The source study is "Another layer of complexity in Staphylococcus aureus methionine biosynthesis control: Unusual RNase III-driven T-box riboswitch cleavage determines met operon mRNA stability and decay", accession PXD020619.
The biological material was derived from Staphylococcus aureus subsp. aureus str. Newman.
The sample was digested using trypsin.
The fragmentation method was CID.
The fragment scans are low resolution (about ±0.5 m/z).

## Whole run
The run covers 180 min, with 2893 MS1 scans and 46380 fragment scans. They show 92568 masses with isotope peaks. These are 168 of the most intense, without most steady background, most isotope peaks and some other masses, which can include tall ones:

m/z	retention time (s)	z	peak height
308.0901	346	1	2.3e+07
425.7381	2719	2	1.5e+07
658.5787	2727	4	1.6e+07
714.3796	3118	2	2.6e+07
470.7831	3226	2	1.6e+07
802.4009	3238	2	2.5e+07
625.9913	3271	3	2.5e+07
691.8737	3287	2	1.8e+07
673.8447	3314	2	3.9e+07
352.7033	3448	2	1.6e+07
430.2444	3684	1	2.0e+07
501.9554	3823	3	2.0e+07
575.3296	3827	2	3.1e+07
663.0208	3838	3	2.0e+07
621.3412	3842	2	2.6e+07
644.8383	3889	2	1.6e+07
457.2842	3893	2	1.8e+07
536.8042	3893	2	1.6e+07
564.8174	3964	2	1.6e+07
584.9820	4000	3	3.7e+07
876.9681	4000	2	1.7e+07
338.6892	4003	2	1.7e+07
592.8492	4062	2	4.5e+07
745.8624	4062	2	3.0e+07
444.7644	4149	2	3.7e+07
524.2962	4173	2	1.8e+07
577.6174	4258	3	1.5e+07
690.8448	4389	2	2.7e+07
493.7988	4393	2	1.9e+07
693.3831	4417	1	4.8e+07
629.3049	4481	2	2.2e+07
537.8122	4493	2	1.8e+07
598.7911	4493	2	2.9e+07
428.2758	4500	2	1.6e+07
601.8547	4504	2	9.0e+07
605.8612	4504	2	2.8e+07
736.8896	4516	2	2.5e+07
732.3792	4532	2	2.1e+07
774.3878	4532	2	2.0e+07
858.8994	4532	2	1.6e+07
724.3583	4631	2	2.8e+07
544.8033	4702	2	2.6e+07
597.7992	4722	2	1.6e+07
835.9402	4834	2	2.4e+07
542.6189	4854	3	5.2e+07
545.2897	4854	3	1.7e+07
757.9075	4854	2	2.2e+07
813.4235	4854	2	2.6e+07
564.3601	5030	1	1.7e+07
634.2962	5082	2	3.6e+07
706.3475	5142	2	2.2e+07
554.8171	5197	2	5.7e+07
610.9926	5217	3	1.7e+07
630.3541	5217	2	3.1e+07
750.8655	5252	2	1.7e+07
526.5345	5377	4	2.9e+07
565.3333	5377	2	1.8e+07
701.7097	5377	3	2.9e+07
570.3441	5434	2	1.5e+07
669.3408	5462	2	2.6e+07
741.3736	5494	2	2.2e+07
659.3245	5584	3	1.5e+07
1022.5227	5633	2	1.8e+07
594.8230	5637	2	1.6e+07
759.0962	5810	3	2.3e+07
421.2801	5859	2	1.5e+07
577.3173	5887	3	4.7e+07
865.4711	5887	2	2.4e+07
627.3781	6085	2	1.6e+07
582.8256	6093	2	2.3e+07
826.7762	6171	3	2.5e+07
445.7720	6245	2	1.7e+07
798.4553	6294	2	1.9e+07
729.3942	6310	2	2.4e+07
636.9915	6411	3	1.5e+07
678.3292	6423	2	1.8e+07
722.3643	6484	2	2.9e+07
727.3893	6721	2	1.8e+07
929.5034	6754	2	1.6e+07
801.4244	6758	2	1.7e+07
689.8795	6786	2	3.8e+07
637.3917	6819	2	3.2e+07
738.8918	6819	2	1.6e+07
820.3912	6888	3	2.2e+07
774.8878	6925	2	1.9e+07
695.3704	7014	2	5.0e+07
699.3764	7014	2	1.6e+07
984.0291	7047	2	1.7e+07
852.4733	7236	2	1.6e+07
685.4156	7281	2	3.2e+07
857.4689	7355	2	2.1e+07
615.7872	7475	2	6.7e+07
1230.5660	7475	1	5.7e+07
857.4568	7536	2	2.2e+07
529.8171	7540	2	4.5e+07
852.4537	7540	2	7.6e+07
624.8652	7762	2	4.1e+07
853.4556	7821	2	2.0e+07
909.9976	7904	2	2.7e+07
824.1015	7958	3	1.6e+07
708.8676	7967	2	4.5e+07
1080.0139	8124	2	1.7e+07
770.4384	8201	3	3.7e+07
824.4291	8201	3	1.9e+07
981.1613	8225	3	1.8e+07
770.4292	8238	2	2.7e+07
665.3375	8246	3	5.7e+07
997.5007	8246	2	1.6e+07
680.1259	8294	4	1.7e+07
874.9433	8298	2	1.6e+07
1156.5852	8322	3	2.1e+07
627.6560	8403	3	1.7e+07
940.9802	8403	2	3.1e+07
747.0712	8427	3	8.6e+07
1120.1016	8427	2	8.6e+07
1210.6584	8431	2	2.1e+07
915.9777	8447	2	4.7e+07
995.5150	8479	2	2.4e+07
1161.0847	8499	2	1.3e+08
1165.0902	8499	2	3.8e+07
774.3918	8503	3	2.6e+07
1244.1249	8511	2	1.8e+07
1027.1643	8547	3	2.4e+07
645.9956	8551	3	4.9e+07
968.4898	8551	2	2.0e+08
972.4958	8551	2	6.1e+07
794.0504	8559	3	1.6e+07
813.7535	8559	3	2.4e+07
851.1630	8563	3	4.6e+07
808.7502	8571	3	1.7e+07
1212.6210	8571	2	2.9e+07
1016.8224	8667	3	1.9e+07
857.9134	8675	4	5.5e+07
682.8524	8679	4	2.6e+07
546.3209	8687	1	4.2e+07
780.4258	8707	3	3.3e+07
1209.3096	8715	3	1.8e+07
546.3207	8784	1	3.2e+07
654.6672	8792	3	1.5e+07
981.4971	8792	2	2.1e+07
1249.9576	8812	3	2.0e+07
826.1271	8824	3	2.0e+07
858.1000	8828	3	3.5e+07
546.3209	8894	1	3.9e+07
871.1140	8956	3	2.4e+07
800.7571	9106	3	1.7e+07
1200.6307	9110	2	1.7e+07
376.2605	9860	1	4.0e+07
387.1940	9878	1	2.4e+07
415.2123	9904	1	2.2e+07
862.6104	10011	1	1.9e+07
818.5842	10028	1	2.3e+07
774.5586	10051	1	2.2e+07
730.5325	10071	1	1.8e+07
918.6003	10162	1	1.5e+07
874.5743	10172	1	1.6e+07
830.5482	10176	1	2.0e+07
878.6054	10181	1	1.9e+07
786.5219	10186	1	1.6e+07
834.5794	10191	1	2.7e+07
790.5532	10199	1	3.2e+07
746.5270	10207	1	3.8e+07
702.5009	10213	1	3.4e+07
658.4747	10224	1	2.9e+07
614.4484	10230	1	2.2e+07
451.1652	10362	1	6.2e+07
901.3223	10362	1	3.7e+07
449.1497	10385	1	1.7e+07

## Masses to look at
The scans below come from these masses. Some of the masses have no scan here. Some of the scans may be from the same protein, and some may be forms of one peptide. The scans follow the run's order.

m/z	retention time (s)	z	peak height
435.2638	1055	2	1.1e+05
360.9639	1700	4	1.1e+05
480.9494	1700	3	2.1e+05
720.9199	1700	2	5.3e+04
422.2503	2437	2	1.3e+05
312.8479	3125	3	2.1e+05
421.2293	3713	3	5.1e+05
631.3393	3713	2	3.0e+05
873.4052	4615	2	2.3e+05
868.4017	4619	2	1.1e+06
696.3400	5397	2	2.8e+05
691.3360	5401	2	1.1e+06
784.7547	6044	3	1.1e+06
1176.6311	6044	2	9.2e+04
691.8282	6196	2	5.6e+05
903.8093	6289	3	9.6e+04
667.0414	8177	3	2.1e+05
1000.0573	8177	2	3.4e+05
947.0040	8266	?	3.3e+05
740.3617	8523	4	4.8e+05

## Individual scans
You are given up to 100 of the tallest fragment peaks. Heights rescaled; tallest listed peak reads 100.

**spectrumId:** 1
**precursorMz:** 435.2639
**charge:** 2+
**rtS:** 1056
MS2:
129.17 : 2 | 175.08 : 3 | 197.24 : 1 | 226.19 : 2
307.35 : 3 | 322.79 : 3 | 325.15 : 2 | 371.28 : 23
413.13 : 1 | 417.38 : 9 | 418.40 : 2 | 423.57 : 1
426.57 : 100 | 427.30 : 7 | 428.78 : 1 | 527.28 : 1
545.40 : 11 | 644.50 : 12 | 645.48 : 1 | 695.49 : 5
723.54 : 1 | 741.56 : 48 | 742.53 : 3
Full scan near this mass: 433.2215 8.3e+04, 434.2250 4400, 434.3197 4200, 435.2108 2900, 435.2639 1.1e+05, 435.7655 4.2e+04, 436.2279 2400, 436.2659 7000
Labelled peaks:
175.08 → y1
417.38 → y3
545.40 → y4
644.50 → y5
322.79 → y5 2+
741.56 → y6
371.28 → y6 2+
226.19 → b2
325.15 → b3
695.49 → b6
723.54 → y6-H2O
307.35 → b3-H2O
426.57 → parent-H2O 2+
418.40 → y3 isotope
645.48 → y5 isotope
742.53 → y6 isotope
Possible peptides:
- KPVQIER | almost certain
Source protein: Glutathione peroxidase homolog BsaA (bsaA, P64290)

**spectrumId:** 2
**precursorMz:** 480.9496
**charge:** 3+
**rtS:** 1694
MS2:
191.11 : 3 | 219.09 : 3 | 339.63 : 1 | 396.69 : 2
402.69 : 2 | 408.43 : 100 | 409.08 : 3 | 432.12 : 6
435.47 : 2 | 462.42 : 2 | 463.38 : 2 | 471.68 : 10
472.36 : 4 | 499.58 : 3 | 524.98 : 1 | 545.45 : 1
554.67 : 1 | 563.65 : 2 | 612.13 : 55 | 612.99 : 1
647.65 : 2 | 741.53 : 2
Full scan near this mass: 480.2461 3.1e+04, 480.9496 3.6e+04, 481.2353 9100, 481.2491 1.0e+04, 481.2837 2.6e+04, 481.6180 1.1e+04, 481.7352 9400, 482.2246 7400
Labelled peaks:
741.53 → y6
499.58 → y8 2+
612.13 → y10 2+
408.43 → y10 3+
432.12 → y11 3+
219.09 → b2
191.11 → a2
Possible peptides:
- FAPQKKPVQIER | almost certain
Source protein: Glutathione peroxidase homolog BsaA (bsaA, P64290)

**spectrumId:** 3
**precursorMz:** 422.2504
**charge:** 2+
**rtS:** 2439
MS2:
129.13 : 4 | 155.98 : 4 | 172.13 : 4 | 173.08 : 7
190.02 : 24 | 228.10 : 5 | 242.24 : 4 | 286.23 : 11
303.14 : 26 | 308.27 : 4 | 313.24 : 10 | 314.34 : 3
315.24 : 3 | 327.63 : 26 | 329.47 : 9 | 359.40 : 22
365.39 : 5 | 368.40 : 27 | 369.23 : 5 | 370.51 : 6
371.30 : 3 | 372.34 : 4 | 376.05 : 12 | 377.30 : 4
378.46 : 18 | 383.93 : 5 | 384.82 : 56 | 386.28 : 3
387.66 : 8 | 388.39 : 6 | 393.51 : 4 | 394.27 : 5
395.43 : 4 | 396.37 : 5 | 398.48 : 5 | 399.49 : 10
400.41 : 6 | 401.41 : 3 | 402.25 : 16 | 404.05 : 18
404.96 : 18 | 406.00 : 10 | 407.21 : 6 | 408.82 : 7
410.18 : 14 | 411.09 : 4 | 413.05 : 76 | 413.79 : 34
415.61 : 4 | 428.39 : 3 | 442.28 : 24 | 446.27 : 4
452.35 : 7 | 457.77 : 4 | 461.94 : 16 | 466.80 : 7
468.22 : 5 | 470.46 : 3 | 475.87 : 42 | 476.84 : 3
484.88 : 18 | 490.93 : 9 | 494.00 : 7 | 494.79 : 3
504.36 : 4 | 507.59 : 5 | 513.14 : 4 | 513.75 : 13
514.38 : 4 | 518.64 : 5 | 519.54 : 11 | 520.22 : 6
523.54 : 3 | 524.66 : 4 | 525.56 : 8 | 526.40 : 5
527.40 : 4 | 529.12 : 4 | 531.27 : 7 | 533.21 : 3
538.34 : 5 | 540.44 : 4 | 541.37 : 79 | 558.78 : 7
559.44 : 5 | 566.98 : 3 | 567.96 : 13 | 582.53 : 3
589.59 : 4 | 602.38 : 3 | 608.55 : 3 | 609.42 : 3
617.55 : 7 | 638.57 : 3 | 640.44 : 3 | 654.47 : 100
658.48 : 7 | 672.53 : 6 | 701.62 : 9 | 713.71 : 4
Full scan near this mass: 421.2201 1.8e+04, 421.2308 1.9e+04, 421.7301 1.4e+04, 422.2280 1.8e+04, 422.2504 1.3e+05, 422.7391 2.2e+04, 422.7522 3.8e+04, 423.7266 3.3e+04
Labelled peaks:
190.02 → y2
303.14 → y3
402.25 → y4
531.27 → y5
602.38 → y6
242.24 → b2
313.24 → b3
442.28 → b4
541.37 → b5
654.47 → b6
384.82 → b7 2+
173.08 → y2-NH3
286.23 → y3-NH3
413.05 → parent-H2O 2+
Possible peptides:
- KIAEVING | almost certain
Source protein: D-alanine--D-alanyl carrier protein ligase (dltA, A6QFE3)

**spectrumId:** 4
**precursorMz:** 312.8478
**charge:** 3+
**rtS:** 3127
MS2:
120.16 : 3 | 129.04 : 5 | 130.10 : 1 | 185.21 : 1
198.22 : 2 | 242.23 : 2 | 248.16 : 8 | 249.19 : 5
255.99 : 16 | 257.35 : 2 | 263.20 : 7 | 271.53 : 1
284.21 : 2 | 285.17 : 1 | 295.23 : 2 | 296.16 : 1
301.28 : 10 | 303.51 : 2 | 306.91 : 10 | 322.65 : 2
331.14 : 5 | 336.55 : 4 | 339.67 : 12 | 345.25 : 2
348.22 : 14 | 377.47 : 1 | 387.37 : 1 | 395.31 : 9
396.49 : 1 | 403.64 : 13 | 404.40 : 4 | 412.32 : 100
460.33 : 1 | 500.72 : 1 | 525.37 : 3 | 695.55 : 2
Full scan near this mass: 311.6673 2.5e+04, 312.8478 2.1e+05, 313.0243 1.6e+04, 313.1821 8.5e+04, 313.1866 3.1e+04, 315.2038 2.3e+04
Labelled peaks:
248.16 → y2
395.31 → y3
198.22 → y3 2+
348.22 → y5 2+
412.32 → y6 2+
129.04 → y1-H2O
525.37 → b4-NH3
339.67 → y5-H2O 2+ or y5-NH3 2+
403.64 → y6-H2O 2+ or y6-NH3 2+
306.91 → parent-H2O 3+
120.16 → imm F
396.49 → y3 isotope
Possible peptides:
- IKWNFTK | almost certain
Source protein: Glutathione peroxidase homolog BsaA (bsaA, P64290)

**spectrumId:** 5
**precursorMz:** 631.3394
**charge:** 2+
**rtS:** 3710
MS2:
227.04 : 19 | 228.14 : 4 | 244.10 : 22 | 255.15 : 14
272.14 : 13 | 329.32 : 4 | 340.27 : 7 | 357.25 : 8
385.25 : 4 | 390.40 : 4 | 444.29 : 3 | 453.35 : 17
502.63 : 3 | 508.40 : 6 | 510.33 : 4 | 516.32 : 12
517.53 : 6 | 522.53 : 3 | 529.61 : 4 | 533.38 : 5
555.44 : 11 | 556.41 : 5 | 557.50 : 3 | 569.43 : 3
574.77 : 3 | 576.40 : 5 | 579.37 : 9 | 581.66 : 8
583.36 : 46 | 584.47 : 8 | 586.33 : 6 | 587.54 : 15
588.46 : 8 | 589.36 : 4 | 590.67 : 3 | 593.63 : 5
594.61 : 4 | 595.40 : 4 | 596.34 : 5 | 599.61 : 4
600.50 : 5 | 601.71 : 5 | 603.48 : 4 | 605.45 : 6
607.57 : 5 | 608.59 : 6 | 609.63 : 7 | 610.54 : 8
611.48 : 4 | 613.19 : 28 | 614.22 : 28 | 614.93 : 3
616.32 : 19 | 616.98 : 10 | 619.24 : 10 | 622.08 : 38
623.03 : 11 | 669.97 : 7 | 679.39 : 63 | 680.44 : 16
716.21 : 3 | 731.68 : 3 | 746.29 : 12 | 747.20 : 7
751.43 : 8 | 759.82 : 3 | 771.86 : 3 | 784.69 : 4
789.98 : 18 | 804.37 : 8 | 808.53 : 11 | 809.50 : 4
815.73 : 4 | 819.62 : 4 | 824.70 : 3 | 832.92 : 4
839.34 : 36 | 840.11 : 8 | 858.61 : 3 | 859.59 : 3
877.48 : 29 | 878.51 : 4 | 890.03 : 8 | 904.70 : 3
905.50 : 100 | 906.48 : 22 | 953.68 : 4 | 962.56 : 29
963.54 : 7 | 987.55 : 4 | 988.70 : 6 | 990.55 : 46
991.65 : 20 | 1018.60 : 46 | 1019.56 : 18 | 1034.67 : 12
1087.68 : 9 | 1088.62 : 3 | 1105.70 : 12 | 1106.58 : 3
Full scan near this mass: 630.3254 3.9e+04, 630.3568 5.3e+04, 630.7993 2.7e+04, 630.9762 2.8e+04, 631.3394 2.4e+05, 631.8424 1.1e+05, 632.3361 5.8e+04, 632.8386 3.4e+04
Labelled peaks:
272.14 → y2
385.25 → y3
516.32 → y4
679.39 → y5
808.53 → y6
905.50 → y7
453.35 → y7 2+
1018.60 → y8
244.10 → b2
357.25 → b3
583.36 → b5
746.29 → b6
877.48 → b7
990.55 → b8
1087.68 → b9
255.15 → y2-NH3
329.32 → a3
962.56 → a8
622.08 → parent-H2O 2+
584.47 → b5 isotope
680.44 → y5 isotope
747.20 → b6 isotope
809.50 → y6 isotope
878.51 → b7 isotope
906.48 → y7 isotope
991.65 → b8 isotope
1019.56 → y8 isotope
1088.62 → b9 isotope
Possible peptides:
- SRLPEYMIPR | almost certain
Source protein: D-alanine--D-alanyl carrier protein ligase (dltA, A6QFE3)

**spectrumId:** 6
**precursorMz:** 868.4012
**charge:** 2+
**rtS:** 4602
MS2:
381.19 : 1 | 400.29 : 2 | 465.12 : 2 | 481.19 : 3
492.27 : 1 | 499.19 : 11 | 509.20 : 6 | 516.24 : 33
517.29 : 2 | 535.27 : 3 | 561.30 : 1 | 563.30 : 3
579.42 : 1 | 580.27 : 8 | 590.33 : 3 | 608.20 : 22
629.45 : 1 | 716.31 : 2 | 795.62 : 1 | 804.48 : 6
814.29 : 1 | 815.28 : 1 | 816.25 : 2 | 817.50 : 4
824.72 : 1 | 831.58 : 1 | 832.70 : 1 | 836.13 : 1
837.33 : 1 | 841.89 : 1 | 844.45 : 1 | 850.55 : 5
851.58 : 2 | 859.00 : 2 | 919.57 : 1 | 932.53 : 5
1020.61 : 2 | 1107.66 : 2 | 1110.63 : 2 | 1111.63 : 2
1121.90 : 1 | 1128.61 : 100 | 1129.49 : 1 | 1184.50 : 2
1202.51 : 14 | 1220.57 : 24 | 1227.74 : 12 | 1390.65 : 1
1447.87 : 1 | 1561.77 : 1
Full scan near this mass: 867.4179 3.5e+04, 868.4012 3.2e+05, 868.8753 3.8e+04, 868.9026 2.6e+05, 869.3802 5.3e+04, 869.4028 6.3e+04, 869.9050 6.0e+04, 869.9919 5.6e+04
Labelled peaks:
516.24 → y4
817.50 → y7
932.53 → y8
1128.61 → y10
1227.74 → y11
509.20 → b5
608.20 → b6
1020.61 → b10
1220.57 → b12
499.19 → y4-NH3
590.33 → b6-H2O
1202.51 → b12-H2O
481.19 → a5
580.27 → a6
517.29 → y4 isotope
1129.49 → y10 isotope
Possible peptides:
- AGC[Carbamidomethyl]GYVPVDTSIPEDR | almost certain
Source protein: D-alanine--D-alanyl carrier protein ligase (dltA, A6QFE3)

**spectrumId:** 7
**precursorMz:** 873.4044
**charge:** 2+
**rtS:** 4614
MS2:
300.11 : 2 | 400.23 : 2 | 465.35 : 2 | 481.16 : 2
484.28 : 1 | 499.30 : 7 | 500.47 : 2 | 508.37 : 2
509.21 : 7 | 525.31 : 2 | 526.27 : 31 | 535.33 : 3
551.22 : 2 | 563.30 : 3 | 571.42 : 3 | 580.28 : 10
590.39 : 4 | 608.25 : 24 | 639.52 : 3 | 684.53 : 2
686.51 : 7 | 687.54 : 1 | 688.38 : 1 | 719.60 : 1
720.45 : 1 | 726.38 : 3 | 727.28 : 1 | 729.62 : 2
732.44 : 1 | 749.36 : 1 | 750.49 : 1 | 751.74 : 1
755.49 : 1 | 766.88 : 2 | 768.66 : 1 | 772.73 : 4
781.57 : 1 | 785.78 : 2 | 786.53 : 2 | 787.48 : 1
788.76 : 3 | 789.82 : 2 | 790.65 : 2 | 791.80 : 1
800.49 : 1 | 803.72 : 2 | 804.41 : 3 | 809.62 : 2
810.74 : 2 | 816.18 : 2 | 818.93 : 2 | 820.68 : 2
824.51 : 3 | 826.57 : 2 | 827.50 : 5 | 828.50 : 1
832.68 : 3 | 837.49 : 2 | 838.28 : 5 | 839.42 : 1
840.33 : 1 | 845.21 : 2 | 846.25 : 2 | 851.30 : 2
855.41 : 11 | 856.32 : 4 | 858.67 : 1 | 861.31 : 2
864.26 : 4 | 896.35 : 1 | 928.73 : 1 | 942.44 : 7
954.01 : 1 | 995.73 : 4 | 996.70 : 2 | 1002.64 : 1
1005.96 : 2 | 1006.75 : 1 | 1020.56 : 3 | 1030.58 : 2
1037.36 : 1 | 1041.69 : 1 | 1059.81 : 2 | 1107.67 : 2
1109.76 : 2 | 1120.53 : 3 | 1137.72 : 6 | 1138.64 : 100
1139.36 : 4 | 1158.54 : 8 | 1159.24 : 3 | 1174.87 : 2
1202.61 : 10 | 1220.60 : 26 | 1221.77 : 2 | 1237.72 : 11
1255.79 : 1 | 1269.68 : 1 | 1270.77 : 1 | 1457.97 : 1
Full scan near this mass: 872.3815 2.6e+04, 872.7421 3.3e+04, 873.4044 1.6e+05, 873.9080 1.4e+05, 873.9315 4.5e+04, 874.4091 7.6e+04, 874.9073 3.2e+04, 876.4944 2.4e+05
Against scan 6, the neutral mass is about 10.01 Da heavier. Shared peaks include scan 6's b6, b10 and b12. Shifted by that mass: that scan's y4 to 526.27, y7 to 827.50, y8 to 942.44, y10 to 1138.64, y11 to 1237.72.
Labelled peaks:
526.27 → y4
726.38 → y6
827.50 → y7
942.44 → y8
1138.64 → y10
1237.72 → y11
608.25 → b6
804.41 → b8
1020.56 → b10
1220.60 → b12
1120.53 → y10-H2O
590.39 → b6-H2O
786.53 → b8-H2O
1202.61 → b12-H2O
580.28 → a6
727.28 → y6 isotope
828.50 → y7 isotope
1221.77 → b12 isotope
Possible peptides:
- AGC[Carbamidomethyl]GYVPVDTSIPEDR[Label:13C(6)15N(4)] | almost certain
Source protein: D-alanine--D-alanyl carrier protein ligase (dltA, A6QFE3)

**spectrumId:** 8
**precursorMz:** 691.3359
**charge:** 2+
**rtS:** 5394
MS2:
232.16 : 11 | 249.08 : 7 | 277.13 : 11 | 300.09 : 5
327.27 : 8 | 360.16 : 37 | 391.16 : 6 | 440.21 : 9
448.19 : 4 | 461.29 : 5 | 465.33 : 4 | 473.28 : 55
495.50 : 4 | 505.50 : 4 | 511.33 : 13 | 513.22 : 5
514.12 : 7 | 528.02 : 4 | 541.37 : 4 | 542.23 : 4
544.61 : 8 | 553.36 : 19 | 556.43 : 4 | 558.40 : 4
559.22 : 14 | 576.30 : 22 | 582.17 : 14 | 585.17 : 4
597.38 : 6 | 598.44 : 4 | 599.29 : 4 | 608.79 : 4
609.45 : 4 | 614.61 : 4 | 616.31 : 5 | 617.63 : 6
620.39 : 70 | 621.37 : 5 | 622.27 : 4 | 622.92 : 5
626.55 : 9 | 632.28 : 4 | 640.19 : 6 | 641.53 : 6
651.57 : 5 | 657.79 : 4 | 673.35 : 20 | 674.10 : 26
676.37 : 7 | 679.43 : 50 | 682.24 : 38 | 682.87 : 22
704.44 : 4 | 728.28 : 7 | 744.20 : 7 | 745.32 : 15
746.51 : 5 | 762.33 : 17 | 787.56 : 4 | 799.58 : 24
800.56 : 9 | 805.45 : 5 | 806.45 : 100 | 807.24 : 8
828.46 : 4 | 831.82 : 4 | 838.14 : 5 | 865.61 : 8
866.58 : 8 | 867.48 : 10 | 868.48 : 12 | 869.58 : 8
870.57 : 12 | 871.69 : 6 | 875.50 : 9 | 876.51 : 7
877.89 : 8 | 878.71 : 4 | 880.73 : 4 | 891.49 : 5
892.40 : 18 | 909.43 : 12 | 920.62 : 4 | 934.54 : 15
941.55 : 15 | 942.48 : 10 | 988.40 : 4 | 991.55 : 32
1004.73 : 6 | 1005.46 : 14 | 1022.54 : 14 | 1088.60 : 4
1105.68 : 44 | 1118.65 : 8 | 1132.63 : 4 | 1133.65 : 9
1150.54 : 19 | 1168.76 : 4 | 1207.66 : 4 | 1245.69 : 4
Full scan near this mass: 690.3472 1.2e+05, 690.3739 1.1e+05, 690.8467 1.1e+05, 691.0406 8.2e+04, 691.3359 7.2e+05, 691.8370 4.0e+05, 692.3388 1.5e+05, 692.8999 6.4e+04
Labelled peaks:
232.16 → y2
360.16 → y3
473.28 → y4
620.39 → y5
806.45 → y6
934.54 → y7
991.55 → y8
1105.68 → y9
553.36 → y9 2+
277.13 → b2
391.16 → b3
448.19 → b4
576.30 → b5
762.33 → b6
909.43 → b7
1022.54 → b8
1150.54 → b9
1207.66 → b10
1088.60 → y9-NH3
559.22 → b5-NH3
745.32 → b6-NH3
891.49 → b7-H2O
892.40 → b7-NH3
1005.46 → b8-NH3
1132.63 → b9-H2O
249.08 → a2
682.24 → parent-H2O 2+
621.37 → y5 isotope
746.51 → b6-NH3 isotope
Possible peptides:
- FENGQWFIQGR | almost certain
Source protein: D-alanine--D-alanyl carrier protein ligase (dltA, A6QFE3)

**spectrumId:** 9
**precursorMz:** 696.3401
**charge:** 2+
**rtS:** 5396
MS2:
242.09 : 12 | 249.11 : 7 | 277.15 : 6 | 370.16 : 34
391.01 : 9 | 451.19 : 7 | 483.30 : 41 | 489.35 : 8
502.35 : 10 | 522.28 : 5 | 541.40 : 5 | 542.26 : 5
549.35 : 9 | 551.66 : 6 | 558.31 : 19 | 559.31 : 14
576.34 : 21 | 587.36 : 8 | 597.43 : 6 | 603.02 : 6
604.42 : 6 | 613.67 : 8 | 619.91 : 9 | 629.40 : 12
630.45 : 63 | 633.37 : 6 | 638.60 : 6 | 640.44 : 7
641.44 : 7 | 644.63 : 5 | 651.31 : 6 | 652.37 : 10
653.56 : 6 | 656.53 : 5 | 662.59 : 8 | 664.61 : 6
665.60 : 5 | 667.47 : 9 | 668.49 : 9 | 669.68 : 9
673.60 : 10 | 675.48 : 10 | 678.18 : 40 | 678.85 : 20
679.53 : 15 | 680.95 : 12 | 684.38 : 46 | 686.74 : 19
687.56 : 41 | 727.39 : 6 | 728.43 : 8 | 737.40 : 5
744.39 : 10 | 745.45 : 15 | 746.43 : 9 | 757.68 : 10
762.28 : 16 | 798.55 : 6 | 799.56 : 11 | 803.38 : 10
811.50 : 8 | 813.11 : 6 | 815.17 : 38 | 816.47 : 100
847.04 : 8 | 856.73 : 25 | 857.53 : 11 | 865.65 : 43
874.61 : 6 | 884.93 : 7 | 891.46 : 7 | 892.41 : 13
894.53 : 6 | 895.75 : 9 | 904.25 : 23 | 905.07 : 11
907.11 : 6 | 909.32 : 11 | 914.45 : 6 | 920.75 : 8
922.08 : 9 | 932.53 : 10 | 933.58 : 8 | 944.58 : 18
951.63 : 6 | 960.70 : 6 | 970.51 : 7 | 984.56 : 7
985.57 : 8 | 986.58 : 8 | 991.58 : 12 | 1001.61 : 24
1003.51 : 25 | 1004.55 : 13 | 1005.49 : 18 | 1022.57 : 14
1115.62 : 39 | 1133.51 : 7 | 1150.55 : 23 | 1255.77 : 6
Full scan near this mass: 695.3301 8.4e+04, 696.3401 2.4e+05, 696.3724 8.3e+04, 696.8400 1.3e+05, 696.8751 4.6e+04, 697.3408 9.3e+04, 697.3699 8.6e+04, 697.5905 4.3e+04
Relative to scan 8, the neutral mass is about 10.01 Da heavier. Shared peaks include that scan's b2, b5, b6, b7, b8 and b9. Moved by the same mass: scan 8's y2 to 242.09, y3 to 370.16, y4 to 483.30, y5 to 630.45, y6 to 816.47.
Labelled peaks:
242.09 → y2
370.16 → y3
483.30 → y4
630.45 → y5
816.47 → y6
944.58 → y7
1001.61 → y8
1115.62 → y9
277.15 → b2
576.34 → b5
762.28 → b6
909.32 → b7
1022.57 → b8
1150.55 → b9
984.56 → y8-NH3
744.39 → b6-H2O
891.46 → b7-H2O
892.41 → b7-NH3
1005.49 → b8-NH3
1133.51 → b9-NH3
249.11 → a2
558.31 → b5-H2O or y9 2+
687.56 → parent-H2O 2+
Possible peptides:
- FENGQWFIQGR[Label:13C(6)15N(4)] | almost certain
Source protein: D-alanine--D-alanyl carrier protein ligase (dltA, A6QFE3)

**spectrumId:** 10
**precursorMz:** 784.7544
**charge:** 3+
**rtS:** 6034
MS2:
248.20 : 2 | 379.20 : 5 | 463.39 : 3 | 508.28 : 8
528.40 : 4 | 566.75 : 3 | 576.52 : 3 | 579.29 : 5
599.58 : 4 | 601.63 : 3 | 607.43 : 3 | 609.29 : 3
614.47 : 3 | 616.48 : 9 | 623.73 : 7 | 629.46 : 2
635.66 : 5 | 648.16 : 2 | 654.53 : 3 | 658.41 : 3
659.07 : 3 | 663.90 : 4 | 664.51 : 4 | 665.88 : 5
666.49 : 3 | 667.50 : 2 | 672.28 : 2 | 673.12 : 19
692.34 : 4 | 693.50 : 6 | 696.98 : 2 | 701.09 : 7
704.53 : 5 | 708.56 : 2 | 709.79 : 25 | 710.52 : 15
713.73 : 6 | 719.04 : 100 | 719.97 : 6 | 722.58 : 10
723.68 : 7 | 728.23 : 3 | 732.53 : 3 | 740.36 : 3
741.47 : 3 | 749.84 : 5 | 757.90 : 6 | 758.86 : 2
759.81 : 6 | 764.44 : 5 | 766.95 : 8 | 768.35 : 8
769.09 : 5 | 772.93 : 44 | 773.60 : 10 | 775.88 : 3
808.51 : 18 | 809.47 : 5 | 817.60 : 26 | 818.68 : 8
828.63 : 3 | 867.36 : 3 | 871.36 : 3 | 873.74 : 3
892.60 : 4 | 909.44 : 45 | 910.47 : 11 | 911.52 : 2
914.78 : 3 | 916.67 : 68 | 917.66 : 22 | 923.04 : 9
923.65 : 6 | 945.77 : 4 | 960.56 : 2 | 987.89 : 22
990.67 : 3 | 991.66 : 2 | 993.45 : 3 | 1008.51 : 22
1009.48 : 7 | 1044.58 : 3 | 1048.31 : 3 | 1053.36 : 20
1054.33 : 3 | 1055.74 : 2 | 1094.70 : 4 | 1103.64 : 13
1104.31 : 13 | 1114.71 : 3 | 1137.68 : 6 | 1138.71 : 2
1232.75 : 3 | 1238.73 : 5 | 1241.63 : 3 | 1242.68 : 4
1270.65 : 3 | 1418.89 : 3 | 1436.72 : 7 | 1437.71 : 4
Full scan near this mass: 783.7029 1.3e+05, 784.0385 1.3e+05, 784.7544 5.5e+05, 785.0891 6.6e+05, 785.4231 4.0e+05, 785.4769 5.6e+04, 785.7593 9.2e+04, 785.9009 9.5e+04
Labelled peaks:
248.20 → y2
379.20 → y3
508.28 → y4
579.29 → y5
808.51 → y7
909.44 → y8
1008.51 → y9
1436.72 → y13
719.04 → y13 2+
463.39 → b4
576.52 → b5
704.53 → b7
817.60 → b8
916.67 → b9
1114.71 → b11
673.12 → b13 2+
722.58 → b14 2+
772.93 → b15 2+
923.04 → b18 2+
987.89 → b19 2+
1053.36 → b20 2+
1103.64 → b21 2+
709.79 → y13-H2O 2+
616.48 → b6-NH3
809.47 → y7 isotope
818.68 → b8 isotope
910.47 → y8 isotope
917.66 → b9 isotope
1009.48 → y9 isotope
1437.71 → y13 isotope
Possible peptides:
- VIHLIGAIVPTTEVTDNAEMTK | almost certain
Source protein: D-alanine--D-alanyl carrier protein ligase (dltA, A6QFE3)

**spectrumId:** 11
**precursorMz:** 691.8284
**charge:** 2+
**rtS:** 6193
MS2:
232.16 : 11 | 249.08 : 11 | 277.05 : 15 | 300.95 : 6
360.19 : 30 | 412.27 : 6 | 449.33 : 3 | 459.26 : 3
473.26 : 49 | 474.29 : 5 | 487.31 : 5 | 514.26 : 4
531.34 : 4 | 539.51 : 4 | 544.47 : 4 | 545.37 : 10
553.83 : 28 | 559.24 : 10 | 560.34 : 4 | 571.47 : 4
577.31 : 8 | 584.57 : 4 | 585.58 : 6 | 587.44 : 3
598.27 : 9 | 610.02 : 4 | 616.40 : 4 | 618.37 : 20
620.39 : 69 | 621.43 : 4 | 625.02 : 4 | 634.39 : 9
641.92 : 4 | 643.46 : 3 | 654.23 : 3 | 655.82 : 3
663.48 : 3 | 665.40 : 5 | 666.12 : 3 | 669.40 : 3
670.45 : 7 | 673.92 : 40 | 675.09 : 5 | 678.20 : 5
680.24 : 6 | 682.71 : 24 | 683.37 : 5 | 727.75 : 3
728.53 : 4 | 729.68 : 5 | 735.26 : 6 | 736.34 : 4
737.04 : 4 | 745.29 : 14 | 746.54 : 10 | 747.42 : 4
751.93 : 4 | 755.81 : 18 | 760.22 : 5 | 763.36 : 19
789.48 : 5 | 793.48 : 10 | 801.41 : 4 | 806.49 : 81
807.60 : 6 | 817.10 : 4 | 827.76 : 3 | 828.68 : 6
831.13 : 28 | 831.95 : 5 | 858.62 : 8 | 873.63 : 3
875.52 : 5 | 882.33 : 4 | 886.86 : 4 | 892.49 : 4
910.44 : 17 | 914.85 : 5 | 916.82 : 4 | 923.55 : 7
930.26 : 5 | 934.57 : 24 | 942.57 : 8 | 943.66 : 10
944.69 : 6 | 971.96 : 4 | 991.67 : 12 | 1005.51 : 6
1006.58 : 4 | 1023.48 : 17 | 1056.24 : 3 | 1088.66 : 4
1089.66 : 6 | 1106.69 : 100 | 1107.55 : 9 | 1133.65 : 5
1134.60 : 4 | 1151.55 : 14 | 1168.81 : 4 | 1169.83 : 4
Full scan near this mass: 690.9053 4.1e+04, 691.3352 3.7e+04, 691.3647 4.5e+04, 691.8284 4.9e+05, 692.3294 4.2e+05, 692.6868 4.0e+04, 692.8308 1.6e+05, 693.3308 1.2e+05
Against scan 8, this peptide measures about 0.98 Da heavier. Shared peaks include scan 8's y2, y3, y4, y5, y6, y7, y8 and y9 2+.
Labelled peaks:
232.16 → y2
360.19 → y3
473.26 → y4
620.39 → y5
806.49 → y6
934.57 → y7
991.67 → y8
1106.69 → y9
553.83 → y9 2+
618.37 → y10 2+
277.05 → b2
449.33 → b4
577.31 → b5
763.36 → b6
910.44 → b7
1023.48 → b8
1151.55 → b9
789.48 → y6-NH3
559.24 → b5-H2O
745.29 → b6-H2O
892.49 → b7-H2O
1005.51 → b8-H2O
249.08 → a2
682.71 → parent-H2O 2+
474.29 → y4 isotope
560.34 → b5-H2O isotope
621.43 → y5 isotope
807.60 → y6 isotope
1006.58 → b8-H2O isotope
1107.55 → y9 isotope
Possible peptides:
- FEN[Deamidated]GQWFIQGR | almost certain
Source protein: D-alanine--D-alanyl carrier protein ligase (dltA, A6QFE3)

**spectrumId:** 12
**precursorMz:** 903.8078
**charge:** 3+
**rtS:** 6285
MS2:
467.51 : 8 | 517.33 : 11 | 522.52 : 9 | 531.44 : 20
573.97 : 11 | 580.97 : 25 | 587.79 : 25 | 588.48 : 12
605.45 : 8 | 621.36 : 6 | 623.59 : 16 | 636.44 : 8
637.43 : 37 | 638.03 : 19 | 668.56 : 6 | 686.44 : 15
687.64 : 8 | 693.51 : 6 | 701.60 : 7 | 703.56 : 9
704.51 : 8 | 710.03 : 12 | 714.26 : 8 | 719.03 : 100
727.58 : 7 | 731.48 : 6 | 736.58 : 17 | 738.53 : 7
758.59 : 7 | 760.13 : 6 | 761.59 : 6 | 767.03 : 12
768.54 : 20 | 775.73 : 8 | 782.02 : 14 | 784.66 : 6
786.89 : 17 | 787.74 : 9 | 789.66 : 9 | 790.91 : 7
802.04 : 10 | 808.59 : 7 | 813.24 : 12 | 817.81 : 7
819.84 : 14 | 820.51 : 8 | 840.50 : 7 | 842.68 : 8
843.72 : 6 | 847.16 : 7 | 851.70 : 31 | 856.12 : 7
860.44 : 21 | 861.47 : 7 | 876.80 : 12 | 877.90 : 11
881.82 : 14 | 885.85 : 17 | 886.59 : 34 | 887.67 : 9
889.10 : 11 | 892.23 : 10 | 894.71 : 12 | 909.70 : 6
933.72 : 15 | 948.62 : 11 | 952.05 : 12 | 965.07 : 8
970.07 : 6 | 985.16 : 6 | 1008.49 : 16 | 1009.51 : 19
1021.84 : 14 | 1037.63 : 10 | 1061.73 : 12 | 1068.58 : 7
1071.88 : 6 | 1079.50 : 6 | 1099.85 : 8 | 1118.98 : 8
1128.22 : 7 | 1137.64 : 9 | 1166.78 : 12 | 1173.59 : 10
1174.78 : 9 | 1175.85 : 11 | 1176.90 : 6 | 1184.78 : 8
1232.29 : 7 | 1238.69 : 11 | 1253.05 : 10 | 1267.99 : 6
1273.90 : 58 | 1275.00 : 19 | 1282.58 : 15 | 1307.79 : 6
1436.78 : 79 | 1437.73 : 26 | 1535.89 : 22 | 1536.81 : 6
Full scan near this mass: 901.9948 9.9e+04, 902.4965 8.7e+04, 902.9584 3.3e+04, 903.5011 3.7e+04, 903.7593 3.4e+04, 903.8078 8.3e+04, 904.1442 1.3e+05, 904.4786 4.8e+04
Relative to scan 10, the neutral mass is about 357.16 Da heavier. Shared peaks include scan 10's y7, y9, y13 and y13 2+. Shifted by that mass, divided by the ion's charge: that scan's b4 to 820.51 (b7 here), b5 to 933.72 (b8 here), b7 to 1061.73 (b10 here), b9 to 1273.90 (b12 here), b13 2+ to 851.70 (b16 2+ here).
Labelled peaks:
693.51 → y6
808.59 → y7
1008.49 → y9
1137.64 → y10
1238.69 → y11
1436.78 → y13
719.03 → y13 2+
1535.89 → y14
768.54 → y14 2+
889.10 → y17 2+
820.51 → b7
933.72 → b8
467.51 → b8 2+
1061.73 → b10
531.44 → b10 2+
1273.90 → b12
637.43 → b12 2+
736.58 → b14 2+
851.70 → b16 2+
1009.51 → b19 2+
1282.58 → b24 2+
727.58 → b14-H2O 2+
842.68 → b16-H2O 2+
892.23 → b17-H2O 2+
1275.00 → b12 isotope
1437.73 → y13 isotope
1536.81 → y14 isotope
Possible peptides:
- NDKVIHLIGAIVPTTEVTDNAEMTK | almost certain
Source protein: D-alanine--D-alanyl carrier protein ligase (dltA, A6QFE3)

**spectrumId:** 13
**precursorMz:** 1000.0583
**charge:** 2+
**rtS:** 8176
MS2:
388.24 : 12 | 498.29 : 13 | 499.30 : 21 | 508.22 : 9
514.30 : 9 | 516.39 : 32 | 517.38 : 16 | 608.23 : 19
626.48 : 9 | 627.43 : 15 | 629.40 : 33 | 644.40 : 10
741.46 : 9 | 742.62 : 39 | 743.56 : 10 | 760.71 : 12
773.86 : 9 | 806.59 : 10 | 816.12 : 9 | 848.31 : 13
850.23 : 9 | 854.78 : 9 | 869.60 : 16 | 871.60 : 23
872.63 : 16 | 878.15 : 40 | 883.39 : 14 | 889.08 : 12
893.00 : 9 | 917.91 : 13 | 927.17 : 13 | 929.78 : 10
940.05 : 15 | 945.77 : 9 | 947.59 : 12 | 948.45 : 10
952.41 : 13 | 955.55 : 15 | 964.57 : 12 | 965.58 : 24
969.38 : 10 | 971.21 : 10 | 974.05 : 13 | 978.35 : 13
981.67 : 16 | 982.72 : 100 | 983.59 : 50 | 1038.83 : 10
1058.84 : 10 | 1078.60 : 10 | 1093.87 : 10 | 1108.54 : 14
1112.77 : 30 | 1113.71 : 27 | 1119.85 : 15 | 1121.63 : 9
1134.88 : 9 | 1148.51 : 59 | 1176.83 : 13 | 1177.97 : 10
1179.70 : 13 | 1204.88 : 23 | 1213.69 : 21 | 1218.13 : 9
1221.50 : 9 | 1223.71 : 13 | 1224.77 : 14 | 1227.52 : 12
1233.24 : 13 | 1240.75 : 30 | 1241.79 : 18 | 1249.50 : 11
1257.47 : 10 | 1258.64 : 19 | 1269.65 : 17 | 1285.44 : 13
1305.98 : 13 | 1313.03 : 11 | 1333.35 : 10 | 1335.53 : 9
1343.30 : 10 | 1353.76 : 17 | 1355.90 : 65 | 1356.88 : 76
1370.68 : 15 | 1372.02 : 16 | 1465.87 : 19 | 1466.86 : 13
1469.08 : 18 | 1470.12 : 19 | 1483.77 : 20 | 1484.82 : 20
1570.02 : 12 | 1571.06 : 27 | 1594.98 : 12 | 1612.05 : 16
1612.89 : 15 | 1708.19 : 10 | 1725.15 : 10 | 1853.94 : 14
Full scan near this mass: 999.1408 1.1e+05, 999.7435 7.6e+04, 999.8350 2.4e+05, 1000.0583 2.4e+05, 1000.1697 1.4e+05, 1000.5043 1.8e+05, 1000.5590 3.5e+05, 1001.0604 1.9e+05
Labelled peaks:
388.24 → y3
516.39 → y4
629.40 → y5
742.62 → y6
871.60 → y7
1112.77 → y9
1240.75 → y10
1355.90 → y11
1469.08 → y12
1570.02 → y13
644.40 → b6
1370.68 → b12
1483.77 → b13
1612.05 → b14
1725.15 → b15
498.29 → y4-H2O
981.67 → y8-H2O
514.30 → b5-NH3
626.48 → b6-H2O
627.43 → b6-NH3
741.46 → b7-H2O
869.60 → b8-H2O
1353.76 → b12-NH3
1465.87 → b13-H2O
1594.98 → b14-NH3
982.72 → b9-H2O or y8-NH3
743.56 → y6 isotope
872.63 → y7 isotope
1241.79 → y10 isotope
1470.12 → y12 isotope
1484.82 → b13 isotope
1612.89 → b14 isotope
Possible peptides:
- TNTLTIDQLQELLQIQK | almost certain
Source protein: dUTPase (NWMN_0284, A0A0H3K6Q8)

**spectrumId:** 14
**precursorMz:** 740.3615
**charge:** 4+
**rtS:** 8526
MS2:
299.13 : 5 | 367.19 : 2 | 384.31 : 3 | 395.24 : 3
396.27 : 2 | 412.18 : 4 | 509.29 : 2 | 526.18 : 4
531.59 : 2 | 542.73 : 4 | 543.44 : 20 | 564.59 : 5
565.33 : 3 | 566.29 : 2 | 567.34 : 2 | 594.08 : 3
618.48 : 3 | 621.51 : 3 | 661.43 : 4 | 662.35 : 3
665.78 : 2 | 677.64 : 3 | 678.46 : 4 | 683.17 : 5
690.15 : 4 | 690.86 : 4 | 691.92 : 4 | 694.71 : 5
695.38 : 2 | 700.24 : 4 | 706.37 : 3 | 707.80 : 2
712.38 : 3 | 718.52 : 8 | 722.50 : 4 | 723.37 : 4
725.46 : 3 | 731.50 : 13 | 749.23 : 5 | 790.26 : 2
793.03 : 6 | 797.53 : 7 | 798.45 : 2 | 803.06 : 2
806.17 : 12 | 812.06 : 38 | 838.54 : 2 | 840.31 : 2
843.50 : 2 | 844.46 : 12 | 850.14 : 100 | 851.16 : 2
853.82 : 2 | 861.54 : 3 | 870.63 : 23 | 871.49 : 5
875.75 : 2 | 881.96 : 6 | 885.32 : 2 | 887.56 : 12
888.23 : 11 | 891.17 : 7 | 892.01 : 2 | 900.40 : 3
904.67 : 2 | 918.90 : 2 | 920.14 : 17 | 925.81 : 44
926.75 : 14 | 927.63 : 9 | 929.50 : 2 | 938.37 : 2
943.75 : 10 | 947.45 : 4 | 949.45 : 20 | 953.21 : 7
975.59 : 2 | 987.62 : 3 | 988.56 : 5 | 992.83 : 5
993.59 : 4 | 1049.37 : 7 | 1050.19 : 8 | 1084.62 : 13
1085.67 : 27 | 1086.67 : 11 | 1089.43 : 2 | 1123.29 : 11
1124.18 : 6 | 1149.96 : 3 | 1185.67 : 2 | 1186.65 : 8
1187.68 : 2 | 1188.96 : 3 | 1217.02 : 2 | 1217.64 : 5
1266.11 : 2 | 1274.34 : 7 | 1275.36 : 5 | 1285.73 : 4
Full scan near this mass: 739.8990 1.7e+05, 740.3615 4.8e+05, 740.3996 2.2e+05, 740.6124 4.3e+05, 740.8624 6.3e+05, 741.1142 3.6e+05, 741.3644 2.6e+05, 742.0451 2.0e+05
Labelled peaks:
661.43 → y5
806.17 → y13 2+
870.63 → y14 2+
1123.29 → y18 2+
1217.02 → y20 2+
812.06 → y20 3+
850.14 → y21 3+
925.81 → y23 3+
949.45 → y24 3+
299.13 → b3
412.18 → b4
526.18 → b5
395.24 → b4-NH3
844.46 → b8-NH3
887.56 → y22 3+ or y7-NH3
Possible peptides:
- IANINGMFNMLEQQIIHSQDMAHFR | almost certain
Source protein: Uncharacterized protein SAV1055 (SAV1055, P0A0Q1)

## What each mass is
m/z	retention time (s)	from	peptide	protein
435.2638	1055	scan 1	KPVQIER	bsaA
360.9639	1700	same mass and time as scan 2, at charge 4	FAPQKKPVQIER	bsaA
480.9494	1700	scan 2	FAPQKKPVQIER	bsaA
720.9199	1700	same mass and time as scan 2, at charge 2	FAPQKKPVQIER	bsaA
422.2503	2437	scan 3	KIAEVING	dltA
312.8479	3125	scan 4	IKWNFTK	bsaA
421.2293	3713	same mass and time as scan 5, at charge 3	SRLPEYMIPR	dltA
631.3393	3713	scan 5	SRLPEYMIPR	dltA
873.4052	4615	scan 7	AGC[Carbamidomethyl]GYVPVDTSIPEDR[Label:13C(6)15N(4)]	dltA
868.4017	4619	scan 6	AGC[Carbamidomethyl]GYVPVDTSIPEDR	dltA
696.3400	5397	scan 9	FENGQWFIQGR[Label:13C(6)15N(4)]	dltA
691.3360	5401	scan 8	FENGQWFIQGR	dltA
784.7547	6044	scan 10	VIHLIGAIVPTTEVTDNAEMTK	dltA
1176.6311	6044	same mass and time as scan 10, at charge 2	VIHLIGAIVPTTEVTDNAEMTK	dltA
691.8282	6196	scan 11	FEN[Deamidated]GQWFIQGR	dltA
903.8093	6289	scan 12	NDKVIHLIGAIVPTTEVTDNAEMTK	dltA
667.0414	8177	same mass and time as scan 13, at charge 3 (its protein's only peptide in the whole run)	TNTLTIDQLQELLQIQK	dUTPase (A0A0H3K6Q8) (rests on one peptide)
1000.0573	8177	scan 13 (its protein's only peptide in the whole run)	TNTLTIDQLQELLQIQK	dUTPase (A0A0H3K6Q8) (rests on one peptide)
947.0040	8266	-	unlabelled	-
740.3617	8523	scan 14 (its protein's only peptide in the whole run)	IANINGMFNMLEQQIIHSQDMAHFR	SAV1055 (rests on one peptide)

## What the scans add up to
- Scans 1, 2 and 4: 3 peptides of Glutathione peroxidase homolog BsaA (bsaA, P64290). These scans cover residues 122-128 and 141-152 of its 158 residues.
- Scans 3, 5, 6, 7, 8, 9, 10, 11 and 12: 6 peptides of D-alanine--D-alanyl carrier protein ligase (dltA, A6QFE3). These scans cover residues 71-86, 369-379, 417-441, 449-458 and 478-485 of its 485 residues.